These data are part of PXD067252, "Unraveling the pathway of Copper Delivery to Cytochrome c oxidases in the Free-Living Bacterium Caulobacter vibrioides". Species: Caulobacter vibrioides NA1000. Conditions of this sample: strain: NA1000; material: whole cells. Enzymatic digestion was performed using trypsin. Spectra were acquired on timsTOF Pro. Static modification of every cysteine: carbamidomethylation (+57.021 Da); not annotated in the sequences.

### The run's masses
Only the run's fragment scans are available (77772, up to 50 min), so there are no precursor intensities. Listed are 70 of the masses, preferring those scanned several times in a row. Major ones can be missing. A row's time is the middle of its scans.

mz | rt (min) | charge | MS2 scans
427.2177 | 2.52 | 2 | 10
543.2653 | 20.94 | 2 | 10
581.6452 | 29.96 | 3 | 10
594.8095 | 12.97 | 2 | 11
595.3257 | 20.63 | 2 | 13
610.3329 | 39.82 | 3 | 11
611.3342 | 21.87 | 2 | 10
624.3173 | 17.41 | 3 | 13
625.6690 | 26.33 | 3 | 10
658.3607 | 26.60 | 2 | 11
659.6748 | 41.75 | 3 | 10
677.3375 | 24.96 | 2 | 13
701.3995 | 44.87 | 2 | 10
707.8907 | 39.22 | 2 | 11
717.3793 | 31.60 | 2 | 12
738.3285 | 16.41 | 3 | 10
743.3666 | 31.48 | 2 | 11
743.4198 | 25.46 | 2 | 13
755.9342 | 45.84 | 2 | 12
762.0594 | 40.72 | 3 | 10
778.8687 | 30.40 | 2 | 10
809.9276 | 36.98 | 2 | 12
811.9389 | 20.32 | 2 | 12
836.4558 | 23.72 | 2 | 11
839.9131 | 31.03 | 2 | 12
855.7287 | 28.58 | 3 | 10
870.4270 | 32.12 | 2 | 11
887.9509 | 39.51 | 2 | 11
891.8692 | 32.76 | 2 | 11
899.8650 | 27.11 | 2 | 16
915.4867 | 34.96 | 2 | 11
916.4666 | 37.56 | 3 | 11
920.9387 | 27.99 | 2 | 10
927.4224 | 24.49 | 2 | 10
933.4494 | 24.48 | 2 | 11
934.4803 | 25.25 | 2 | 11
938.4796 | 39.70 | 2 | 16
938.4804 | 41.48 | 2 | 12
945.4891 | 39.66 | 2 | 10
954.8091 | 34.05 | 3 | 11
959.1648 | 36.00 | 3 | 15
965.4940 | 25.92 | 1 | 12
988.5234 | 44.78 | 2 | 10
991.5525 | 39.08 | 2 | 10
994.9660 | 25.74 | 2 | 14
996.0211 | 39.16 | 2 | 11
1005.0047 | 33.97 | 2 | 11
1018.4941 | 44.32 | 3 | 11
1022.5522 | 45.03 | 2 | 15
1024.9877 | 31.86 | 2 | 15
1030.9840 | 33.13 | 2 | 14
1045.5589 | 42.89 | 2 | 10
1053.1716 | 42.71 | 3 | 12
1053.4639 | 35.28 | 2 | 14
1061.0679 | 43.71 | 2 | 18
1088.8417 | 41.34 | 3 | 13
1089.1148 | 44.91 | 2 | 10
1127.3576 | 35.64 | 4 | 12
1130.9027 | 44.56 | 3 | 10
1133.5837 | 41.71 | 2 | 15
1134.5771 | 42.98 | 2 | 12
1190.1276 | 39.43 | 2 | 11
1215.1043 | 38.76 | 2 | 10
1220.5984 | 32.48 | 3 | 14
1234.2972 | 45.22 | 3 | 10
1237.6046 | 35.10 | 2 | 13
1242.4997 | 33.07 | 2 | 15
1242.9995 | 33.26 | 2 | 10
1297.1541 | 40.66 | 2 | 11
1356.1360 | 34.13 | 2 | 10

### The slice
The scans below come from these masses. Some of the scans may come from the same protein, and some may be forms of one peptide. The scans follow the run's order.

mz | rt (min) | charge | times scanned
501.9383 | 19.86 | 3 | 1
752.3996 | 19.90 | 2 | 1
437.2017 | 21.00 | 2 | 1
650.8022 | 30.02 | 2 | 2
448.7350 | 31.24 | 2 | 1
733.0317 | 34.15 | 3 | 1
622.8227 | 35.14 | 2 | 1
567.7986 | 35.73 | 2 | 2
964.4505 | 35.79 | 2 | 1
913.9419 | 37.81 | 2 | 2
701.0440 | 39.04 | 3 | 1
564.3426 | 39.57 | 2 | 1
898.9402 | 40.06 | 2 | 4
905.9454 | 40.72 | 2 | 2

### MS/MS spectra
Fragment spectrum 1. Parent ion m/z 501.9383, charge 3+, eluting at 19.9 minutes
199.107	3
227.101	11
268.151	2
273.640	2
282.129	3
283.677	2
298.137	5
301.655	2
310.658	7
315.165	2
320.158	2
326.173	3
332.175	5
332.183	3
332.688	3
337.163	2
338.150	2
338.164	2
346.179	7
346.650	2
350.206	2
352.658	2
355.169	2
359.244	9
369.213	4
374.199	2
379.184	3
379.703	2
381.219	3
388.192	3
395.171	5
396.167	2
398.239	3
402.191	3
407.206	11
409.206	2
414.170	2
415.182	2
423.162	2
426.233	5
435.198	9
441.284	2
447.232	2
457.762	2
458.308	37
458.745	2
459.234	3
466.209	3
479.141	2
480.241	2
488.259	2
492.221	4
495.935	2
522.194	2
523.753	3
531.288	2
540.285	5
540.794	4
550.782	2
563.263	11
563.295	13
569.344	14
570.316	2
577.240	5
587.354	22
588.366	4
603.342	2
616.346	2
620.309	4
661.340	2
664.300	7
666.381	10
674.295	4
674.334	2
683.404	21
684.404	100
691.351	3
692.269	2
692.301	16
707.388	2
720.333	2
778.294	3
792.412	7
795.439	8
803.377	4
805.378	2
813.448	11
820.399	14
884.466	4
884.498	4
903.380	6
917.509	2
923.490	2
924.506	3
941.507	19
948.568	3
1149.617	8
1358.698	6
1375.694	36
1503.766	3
Best candidate: KPEAHGAEPEVALR, firm
Source protein: Zinc-finger pilus regulatory protein ZitP (zitP, A0A0H3CAB7)
Peaks accounted for:
  359.244 y3
  458.308 y4
  587.354 y5
  684.404 y6
  813.448 y7
  884.498 y8
  941.507 y9
  1149.617 y11
  1375.694 y13
  426.233 b4
  563.295 b5
  620.309 b6
  310.658 b6++
  691.351 b7
  346.179 b7++
  820.399 b8
  459.234 b9++
  523.753 b10++
  441.284 y4-NH3
  569.344 y5-H2O
  570.316 y5-NH3
  666.381 y6-H2O
  795.439 y7-H2O
  923.490 y9-H2O
  409.206 b4-NH3
  273.640 b5-NH3++
  301.655 b6-H2O++
  674.334 b7-NH3
  803.377 b8-NH3
  402.191 b8-NH3++
  398.239 a4
  495.935 precursor-H2O+++
  199.107 internal-PE-CO
  227.101 internal-PE
  326.173 internal-PEV
  337.163 internal-AHGA
  395.171 internal-EAHG
  435.198 internal-PEAH
  492.221 internal-PEAHG

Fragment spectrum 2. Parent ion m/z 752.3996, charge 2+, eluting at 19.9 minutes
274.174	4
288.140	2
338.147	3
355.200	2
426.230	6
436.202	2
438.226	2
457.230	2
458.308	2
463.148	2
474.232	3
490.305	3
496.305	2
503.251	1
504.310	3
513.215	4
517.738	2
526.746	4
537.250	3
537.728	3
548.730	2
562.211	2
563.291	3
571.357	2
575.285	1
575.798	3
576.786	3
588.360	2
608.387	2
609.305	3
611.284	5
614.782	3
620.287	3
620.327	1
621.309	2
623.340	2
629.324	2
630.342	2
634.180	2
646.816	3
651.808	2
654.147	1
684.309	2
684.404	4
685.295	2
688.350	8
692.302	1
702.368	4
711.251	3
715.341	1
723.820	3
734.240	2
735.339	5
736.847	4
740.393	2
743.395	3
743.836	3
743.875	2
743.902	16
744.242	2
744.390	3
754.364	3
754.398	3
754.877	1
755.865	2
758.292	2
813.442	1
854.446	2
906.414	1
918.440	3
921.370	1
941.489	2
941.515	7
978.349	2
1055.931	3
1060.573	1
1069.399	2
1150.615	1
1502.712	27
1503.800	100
Same neutral mass as scan 1, in a different charge state and at about the same time. The peaks in common include scan 1's b4, b5, y4, y6, y7 and y9.
Best candidate: KPEAHGAEPEVALR, good
Source protein: Zinc-finger pilus regulatory protein ZitP (zitP, A0A0H3CAB7)
Peaks accounted for:
  458.308 y4
  684.404 y6
  813.442 y7
  941.515 y9
  688.350 y13++
  355.200 b3
  426.230 b4
  563.291 b5
  620.327 b6
  1060.573 y10-H2O
  743.395 precursor-H2O++
  743.875 precursor-NH3++

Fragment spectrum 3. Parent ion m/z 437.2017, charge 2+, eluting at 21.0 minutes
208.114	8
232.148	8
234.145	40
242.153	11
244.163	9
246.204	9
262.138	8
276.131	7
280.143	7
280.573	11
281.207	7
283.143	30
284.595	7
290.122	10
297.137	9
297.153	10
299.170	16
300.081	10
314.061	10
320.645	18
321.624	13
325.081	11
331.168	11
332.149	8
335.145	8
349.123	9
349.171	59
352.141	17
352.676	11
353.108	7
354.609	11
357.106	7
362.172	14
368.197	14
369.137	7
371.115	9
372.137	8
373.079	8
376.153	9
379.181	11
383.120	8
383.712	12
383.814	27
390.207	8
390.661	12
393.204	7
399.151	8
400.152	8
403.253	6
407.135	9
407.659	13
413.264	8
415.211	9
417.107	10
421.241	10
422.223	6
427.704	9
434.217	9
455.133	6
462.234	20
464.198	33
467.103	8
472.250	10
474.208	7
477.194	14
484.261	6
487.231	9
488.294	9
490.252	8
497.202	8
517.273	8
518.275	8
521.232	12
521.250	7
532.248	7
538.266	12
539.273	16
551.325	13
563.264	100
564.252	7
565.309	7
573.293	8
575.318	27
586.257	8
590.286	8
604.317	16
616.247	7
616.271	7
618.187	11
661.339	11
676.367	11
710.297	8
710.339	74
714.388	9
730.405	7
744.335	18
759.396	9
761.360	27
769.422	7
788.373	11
Best candidate: YFVDDSK, firm
Source protein: Zinc-finger pilus regulatory protein ZitP (zitP, A0A0H3CAB7)
Peaks accounted for:
  234.145 y2
  349.171 y3
  464.198 y4
  563.264 y5
  710.339 y6
  332.149 y3-NH3
  283.143 a2
  362.172 internal-FVD
  477.194 internal-FVDD

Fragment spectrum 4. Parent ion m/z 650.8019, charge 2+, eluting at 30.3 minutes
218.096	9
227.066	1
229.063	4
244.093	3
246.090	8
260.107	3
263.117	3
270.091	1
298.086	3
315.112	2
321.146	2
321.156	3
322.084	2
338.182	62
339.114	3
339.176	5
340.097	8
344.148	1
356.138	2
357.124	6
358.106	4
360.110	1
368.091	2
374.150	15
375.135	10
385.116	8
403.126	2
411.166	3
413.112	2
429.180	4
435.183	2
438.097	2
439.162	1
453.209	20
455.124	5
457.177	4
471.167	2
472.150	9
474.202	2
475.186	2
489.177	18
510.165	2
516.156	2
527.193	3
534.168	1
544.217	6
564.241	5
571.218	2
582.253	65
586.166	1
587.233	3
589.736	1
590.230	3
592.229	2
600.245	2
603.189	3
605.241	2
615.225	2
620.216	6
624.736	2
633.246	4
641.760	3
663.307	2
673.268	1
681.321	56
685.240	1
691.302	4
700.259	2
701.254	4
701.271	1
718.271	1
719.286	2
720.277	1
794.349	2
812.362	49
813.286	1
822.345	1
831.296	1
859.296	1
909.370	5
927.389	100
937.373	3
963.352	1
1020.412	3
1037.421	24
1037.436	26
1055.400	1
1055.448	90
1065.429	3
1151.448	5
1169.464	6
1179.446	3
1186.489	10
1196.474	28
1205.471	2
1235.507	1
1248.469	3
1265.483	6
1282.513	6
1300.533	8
Best candidate: unassigned
A peptide near this m/z would explain some peaks: NMQDMVEDYR [z=2] - b2 246.090, y2 338.182, b3 374.150, y3 453.209, b4 489.177, y4 582.253, b5 620.216, y5 681.321, b6 719.286, y6 812.362, y7 927.389, b8 963.352, y8 1055.448, y9 1186.489

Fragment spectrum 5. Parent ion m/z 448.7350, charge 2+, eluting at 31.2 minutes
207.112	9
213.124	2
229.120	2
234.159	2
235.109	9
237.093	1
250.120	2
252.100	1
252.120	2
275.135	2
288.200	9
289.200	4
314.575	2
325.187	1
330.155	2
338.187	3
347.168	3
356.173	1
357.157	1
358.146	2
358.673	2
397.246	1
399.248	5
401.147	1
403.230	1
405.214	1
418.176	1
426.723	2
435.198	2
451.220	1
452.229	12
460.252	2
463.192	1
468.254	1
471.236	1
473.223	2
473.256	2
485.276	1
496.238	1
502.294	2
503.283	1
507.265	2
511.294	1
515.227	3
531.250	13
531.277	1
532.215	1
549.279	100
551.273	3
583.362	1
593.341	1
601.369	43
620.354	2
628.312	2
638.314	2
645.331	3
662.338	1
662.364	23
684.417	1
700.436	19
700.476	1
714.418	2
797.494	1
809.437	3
Best candidate: SFLPNYR, firm
Source protein: Glutamine-dependent NAD(+) synthetase (nadE, A0A0H3CE54)
Peaks accounted for:
  338.187 y2
  452.229 y3
  549.279 y4
  662.364 y5
  809.437 y6
  405.214 y6++
  235.109 b2
  435.198 y3-NH3
  645.331 y5-NH3
  207.112 a2
  325.187 internal-LPN

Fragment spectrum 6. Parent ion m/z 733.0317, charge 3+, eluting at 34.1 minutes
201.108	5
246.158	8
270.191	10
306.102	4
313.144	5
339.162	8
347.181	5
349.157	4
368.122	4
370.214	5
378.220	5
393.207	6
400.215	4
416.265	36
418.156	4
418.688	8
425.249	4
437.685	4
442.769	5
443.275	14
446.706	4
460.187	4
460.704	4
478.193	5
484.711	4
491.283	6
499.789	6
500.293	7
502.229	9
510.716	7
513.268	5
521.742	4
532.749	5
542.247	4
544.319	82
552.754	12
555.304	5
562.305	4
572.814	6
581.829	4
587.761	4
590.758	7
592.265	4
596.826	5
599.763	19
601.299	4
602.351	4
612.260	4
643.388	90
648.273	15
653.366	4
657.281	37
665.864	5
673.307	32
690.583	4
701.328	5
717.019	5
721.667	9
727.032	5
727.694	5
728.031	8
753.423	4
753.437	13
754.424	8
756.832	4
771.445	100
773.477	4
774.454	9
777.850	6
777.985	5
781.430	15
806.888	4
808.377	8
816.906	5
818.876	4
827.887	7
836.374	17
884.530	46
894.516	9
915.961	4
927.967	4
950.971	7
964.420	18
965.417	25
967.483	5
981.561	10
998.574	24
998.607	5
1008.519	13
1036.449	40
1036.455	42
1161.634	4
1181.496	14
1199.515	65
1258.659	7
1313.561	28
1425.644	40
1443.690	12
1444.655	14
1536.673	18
Best candidate: LRENCYEAYNIQVQGLAR, firm
Source protein: Glutamine-dependent NAD(+) synthetase (nadE, A0A0H3CE54)
Peaks accounted for:
  246.158 y2
  416.265 y4
  544.319 y5
  643.388 y6
  771.445 y7
  884.530 y8
  442.769 y8++
  998.574 y9
  499.789 y9++
  1161.634 y10
  270.191 b2
  673.307 b5
  836.374 b6
  418.688 b6++
  965.417 b7
  1036.449 b8
  1199.515 b9
  1313.561 b10
  657.281 b10++
  777.850 b12++
  754.424 y7-NH3
  491.283 y9-NH3++
  572.814 y10-NH3++
  1181.496 b9-H2O
  648.273 b10-H2O++
  1536.673 b12-H2O
  818.876 b13-NH3++
  808.377 a6
  727.032 precursor-H2O+++
  478.193 internal-EAYN
  500.293 y9++ iso1

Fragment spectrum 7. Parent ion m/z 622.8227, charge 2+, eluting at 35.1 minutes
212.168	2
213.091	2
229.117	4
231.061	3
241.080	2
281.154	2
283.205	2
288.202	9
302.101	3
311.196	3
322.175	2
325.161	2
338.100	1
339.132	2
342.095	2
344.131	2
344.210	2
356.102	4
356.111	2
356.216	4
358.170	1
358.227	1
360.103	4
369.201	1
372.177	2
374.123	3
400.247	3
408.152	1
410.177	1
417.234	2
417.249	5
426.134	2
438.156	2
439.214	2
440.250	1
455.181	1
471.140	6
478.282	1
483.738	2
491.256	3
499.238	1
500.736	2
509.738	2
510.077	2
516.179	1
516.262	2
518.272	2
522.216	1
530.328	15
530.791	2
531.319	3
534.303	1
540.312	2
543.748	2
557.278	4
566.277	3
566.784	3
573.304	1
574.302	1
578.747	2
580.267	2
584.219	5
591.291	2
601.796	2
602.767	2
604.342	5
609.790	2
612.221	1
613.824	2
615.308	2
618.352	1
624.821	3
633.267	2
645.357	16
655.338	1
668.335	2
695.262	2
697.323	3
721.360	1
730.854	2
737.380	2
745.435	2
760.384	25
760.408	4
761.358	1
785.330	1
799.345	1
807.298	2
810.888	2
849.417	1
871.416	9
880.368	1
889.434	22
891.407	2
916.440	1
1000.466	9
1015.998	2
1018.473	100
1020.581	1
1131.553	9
Best candidate: LLEEDDLEIR, firm
Source protein: Patatin-like phospholipase (CCNA_03494, A0A0H3CD81)
Peaks accounted for:
  288.202 y2
  417.249 y3
  530.328 y4
  645.357 y5
  760.384 y6
  889.434 y7
  1018.473 y8
  509.738 y8++
  1131.553 y9
  566.277 y9++
  356.216 b3
  372.177 y6-NH3++
  871.416 y7-H2O
  1000.466 y8-H2O
  500.736 y8-H2O++
  557.278 y9-H2O++
  613.824 precursor-H2O++
  229.117 internal-DL
  231.061 internal-DD
  342.095 internal-EDD-H2O
  356.111 internal-EED-H2O
  360.103 internal-EDD
  374.123 internal-EED
  566.784 y9++ iso1

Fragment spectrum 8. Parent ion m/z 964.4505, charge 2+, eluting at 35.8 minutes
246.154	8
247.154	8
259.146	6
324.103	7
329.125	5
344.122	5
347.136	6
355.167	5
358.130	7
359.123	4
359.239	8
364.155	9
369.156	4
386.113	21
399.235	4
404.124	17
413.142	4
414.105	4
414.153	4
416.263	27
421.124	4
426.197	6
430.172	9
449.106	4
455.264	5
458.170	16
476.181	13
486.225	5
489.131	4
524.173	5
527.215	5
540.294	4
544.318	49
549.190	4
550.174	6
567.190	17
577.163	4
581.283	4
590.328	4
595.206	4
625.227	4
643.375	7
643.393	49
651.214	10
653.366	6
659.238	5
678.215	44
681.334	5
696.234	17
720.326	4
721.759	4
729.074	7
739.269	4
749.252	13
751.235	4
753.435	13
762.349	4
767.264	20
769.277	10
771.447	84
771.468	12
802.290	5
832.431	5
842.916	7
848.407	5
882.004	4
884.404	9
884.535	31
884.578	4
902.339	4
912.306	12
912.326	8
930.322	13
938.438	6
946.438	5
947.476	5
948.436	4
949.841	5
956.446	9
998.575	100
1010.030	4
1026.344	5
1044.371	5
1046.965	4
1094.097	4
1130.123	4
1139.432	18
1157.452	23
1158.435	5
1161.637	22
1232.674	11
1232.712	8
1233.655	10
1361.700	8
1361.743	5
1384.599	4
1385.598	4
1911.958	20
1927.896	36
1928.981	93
Compared with scan 6, the neutral mass is about 269.19 Da lighter. The peaks in common include that scan's y2, y4, y5, y6, y7, y8, y9 and y10. Moved by the same mass: that scan's b5 to 404.124 (b3 here), b6 to 567.190 (b4 here), b7 to 696.234 (b5 here), b8 to 767.264 (b6 here), b9 to 930.322 (b7 here).
Best candidate: ENCYEAYNIQVQGLAR, firm
Source protein: Glutamine-dependent NAD(+) synthetase (nadE, A0A0H3CE54)
Peaks accounted for:
  246.154 y2
  359.239 y3
  416.263 y4
  544.318 y5
  643.393 y6
  771.447 y7
  884.535 y8
  998.575 y9
  1161.637 y10
  1232.674 y11
  1361.700 y12
  842.916 y14++
  404.124 b3
  567.190 b4
  696.234 b5
  767.264 b6
  930.322 b7
  1044.371 b8
  1157.452 b9
  1384.599 b11
  399.235 y4-NH3
  386.113 b3-H2O
  678.215 b5-H2O
  749.252 b6-H2O
  912.326 b7-H2O
  1026.344 b8-H2O
  1139.432 b9-H2O
  739.269 a6
  902.339 a7
  1927.896 precursor
  324.103 internal-CY
  455.264 internal-NIQV
  527.215 internal-YEAY
  1385.598 b11 iso1

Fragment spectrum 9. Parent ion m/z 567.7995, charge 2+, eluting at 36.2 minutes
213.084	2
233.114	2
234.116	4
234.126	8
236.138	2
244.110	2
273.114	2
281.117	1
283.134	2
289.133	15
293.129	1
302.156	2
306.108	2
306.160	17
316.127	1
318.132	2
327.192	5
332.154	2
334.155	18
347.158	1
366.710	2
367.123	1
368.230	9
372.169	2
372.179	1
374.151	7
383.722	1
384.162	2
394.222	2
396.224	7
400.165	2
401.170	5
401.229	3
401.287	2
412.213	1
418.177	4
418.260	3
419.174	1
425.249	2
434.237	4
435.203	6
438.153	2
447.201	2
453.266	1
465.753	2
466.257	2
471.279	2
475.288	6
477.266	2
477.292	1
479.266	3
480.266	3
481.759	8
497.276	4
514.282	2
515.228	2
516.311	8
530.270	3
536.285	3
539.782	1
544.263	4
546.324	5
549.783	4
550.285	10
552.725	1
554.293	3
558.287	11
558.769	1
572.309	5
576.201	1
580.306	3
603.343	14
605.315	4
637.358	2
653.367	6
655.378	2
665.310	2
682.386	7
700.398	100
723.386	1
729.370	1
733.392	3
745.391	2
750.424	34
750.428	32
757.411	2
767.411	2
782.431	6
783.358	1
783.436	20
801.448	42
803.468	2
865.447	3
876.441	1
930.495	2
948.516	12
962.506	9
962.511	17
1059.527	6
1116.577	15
Best candidate: WFTPGAGLTGK, firm
Source protein: Glutamine-dependent NAD(+) synthetase (nadE, A0A0H3CE54)
Peaks accounted for:
  475.288 y5
  546.324 y6
  603.343 y7
  700.398 y8
  801.448 y9
  401.229 y9++
  948.516 y10
  334.155 b2
  435.203 b3
  682.386 y8-H2O
  783.436 y9-H2O
  930.495 y10-H2O
  465.753 y10-H2O++
  306.160 a2
  396.224 internal-PGAGL

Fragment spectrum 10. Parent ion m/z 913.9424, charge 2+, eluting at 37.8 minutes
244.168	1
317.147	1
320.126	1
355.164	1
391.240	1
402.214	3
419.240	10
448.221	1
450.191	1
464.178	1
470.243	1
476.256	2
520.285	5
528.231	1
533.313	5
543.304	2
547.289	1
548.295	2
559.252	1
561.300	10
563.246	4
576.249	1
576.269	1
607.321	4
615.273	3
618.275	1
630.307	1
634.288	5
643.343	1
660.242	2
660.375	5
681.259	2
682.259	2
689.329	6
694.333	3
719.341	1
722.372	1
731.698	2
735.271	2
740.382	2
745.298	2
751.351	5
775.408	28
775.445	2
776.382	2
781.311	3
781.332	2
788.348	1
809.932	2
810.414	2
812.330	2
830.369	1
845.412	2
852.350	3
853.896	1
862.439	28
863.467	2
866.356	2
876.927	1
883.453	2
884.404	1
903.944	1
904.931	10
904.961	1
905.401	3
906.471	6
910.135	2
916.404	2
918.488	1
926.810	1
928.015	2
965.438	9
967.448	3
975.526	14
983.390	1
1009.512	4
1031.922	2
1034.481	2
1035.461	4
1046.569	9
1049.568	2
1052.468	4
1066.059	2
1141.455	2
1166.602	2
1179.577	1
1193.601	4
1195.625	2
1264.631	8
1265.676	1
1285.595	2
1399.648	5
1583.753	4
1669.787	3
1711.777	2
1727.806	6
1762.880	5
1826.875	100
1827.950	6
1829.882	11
Best candidate: VGSFGDAM[Oxidation]ALSPASTPFR, firm
Source protein: Glutamine-dependent NAD(+) synthetase (nadE, A0A0H3CE54)
Peaks accounted for:
  419.240 y3
  520.285 y4
  607.321 y5
  775.408 y7
  862.439 y8
  975.526 y9
  1046.569 y10
  1193.601 y11
  1264.631 y12
  1583.753 y15
  1727.806 y17
  448.221 b5
  563.246 b6
  634.288 b7
  781.311 b8
  852.350 b9
  965.438 b10
  1052.468 b11
  402.214 y3-NH3
  845.412 y8-NH3
  904.931 precursor-H2O++
  1826.875 precursor
  320.126 internal-FGD

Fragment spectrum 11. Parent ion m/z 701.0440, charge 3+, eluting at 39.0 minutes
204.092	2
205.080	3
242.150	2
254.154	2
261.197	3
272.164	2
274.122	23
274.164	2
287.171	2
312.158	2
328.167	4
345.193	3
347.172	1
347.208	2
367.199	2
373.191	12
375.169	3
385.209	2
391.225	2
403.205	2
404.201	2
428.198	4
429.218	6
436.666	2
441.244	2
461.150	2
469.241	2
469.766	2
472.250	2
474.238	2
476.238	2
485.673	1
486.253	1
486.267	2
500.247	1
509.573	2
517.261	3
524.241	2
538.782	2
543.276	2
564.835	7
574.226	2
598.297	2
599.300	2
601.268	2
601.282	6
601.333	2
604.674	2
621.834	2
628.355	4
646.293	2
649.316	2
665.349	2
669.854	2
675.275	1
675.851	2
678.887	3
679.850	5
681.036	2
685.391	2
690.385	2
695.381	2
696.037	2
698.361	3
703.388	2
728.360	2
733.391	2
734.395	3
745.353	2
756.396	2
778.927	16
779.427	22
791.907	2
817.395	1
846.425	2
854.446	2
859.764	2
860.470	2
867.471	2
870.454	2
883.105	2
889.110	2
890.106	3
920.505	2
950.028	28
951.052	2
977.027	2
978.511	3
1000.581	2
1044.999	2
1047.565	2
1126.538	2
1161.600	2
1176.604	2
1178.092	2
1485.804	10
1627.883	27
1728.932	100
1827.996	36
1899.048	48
Best candidate: AMAVTAAELDIRPAATQMLK, firm
Source protein: Glutamine-dependent NAD(+) synthetase (nadE, A0A0H3CE54)
Peaks accounted for:
  564.835 y10++
  678.887 y12++
  1485.804 y13
  778.927 y14++
  1627.883 y15
  1728.932 y16
  1827.996 y17
  1899.048 y18
  950.028 y18++
  274.122 b3
  373.191 b4
  474.238 b5
  745.353 b8
  621.834 b12++
  791.907 b16++
  734.395 y13-H2O++
  598.297 b7-H2O
  345.193 a4
  385.209 internal-AAEL
  469.241 internal-PAATQ
  779.427 y14++ iso1

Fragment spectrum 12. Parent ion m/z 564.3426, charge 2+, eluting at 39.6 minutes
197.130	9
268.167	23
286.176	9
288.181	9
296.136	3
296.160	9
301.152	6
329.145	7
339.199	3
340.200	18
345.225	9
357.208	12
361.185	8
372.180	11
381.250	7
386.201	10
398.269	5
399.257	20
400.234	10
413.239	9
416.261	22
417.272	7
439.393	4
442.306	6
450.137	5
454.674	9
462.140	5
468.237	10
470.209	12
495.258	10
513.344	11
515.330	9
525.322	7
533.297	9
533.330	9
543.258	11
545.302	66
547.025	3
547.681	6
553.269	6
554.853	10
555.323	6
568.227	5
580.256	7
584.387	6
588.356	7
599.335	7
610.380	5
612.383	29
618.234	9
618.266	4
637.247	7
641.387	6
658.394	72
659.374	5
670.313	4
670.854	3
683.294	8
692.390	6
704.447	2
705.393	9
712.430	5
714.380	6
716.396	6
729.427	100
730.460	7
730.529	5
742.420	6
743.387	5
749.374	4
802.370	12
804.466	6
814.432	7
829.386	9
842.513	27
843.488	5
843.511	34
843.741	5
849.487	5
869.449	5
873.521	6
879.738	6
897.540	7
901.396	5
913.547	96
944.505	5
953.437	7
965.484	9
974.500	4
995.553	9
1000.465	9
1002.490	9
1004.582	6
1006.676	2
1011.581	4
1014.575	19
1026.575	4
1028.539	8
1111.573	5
Best candidate: no peptide assigned

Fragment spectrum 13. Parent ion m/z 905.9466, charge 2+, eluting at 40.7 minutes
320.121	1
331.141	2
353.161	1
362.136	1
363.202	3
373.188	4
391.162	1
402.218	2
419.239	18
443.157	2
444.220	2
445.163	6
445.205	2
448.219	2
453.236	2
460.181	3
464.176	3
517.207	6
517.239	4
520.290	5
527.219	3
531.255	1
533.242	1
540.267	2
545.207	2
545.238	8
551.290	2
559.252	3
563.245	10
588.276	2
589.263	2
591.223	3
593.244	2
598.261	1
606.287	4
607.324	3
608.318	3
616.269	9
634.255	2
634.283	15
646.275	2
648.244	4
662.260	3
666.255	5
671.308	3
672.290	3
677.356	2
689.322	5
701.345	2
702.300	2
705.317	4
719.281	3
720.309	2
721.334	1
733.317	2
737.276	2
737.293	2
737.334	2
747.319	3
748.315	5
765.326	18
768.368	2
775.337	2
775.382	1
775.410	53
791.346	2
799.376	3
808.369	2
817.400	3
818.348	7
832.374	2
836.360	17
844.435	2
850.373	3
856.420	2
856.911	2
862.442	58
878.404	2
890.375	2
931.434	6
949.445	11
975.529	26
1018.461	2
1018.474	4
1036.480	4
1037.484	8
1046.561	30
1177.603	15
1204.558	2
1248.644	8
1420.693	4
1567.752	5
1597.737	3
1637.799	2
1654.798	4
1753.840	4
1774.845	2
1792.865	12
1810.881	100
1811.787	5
Against scan 10, the neutral mass is about 15.99 Da lighter. Shared peaks include scan 10's b7, y3, y4, y5, y7, y8, y9 and y10. Shifted by that mass: scan 10's b8 to 765.326, b9 to 836.360, b10 to 949.445, b11 to 1036.480, y11 to 1177.603.
Best candidate: VGSFGDAMALSPASTPFR, firm
Source protein: Glutamine-dependent NAD(+) synthetase (nadE, A0A0H3CE54)
Peaks accounted for:
  419.239 y3
  520.290 y4
  607.324 y5
  775.410 y7
  862.442 y8
  975.529 y9
  1046.561 y10
  1177.603 y11
  1248.644 y12
  1420.693 y14
  1567.752 y15
  1654.798 y16
  856.420 y17++
  448.219 b5
  563.245 b6
  634.283 b7
  765.326 b8
  836.360 b9
  949.445 b10
  1036.480 b11
  1204.558 b13
  402.218 y3-NH3
  844.435 y8-H2O
  775.382 y15-H2O++
  373.188 b4-H2O
  545.238 b6-H2O
  616.269 b7-H2O
  747.319 b8-H2O
  818.348 b9-H2O
  931.434 b10-H2O
  1018.461 b11-H2O
  606.287 a7
  737.334 a8
  808.369 a9
  1810.881 precursor
  391.162 internal-FGDA

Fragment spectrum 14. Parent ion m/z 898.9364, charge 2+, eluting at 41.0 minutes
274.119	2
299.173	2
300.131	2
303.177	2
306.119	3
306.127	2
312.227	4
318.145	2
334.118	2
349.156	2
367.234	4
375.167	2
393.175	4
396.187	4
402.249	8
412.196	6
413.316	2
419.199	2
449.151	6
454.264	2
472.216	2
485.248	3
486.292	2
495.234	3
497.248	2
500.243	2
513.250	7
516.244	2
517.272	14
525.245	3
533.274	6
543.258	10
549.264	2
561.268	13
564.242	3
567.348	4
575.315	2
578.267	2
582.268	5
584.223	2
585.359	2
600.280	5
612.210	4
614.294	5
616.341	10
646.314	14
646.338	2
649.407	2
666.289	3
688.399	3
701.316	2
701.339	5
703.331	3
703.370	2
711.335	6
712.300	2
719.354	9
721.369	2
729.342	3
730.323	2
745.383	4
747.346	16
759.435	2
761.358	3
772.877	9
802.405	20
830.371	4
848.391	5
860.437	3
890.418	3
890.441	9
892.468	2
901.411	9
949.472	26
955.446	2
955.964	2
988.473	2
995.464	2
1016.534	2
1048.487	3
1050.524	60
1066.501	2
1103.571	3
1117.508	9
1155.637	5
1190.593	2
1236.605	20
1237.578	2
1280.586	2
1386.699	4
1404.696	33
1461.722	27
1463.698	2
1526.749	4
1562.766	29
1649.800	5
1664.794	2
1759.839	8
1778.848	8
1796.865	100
Best candidate: FSTGPAWTFADVDVQR, firm
Source protein: Glutamine-dependent NAD(+) synthetase (nadE, A0A0H3CE54)
Peaks accounted for:
  303.177 y2
  402.249 y3
  517.272 y4
  616.341 y5
  802.405 y7
  949.472 y8
  1050.524 y9
  1236.605 y10
  1404.696 y12
  1461.722 y13
  1562.766 y14
  1649.800 y15
  393.175 b4
  561.268 b6
  747.346 b7
  848.391 b8
  995.464 b9
  1066.501 b10
  1280.586 b12
  500.243 y4-NH3
  1386.699 y12-H2O
  772.877 y14-H2O++
  318.145 b3-H2O
  375.167 b4-H2O
  472.216 b5-H2O
  543.258 b6-H2O
  729.342 b7-H2O
  1048.487 b10-H2O
  533.274 a6
  719.354 a7
  890.418 precursor-NH3++
  1796.865 precursor
  412.196 internal-GPAW

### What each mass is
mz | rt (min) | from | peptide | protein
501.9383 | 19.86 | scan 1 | KPEAHGAEPEVALR | zitP
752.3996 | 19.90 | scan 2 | KPEAHGAEPEVALR | zitP
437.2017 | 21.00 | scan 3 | YFVDDSK | zitP
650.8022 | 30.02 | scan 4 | unknown | -
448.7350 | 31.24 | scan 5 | SFLPNYR | nadE
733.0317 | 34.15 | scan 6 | LRENCYEAYNIQVQGLAR | nadE
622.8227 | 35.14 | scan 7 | LLEEDDLEIR | Patatin-like phospholipase (A0A0H3CD81)
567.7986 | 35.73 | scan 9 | WFTPGAGLTGK | nadE
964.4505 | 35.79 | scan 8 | ENCYEAYNIQVQGLAR | nadE
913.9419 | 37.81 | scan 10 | VGSFGDAM[Oxidation]ALSPASTPFR | nadE
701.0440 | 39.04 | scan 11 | AMAVTAAELDIRPAATQMLK | nadE
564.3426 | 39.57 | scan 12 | unknown | -
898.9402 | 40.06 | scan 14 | FSTGPAWTFADVDVQR | nadE
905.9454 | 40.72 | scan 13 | VGSFGDAMALSPASTPFR | nadE

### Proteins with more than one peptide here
- Scans 1, 2 and 3: 2 peptides of Zinc-finger pilus regulatory protein ZitP (zitP, A0A0H3CAB7). These scans cover residues 20-26 and 269-282 of its 319 residues.
- Scans 5, 6, 8, 9, 10, 11, 13 and 14: 7 peptides of Glutamine-dependent NAD(+) synthetase (nadE, A0A0H3CE54). These scans cover residues 125-131, 138-148, 267-282, 290-307, 339-356 and 421-440 of its 678 residues.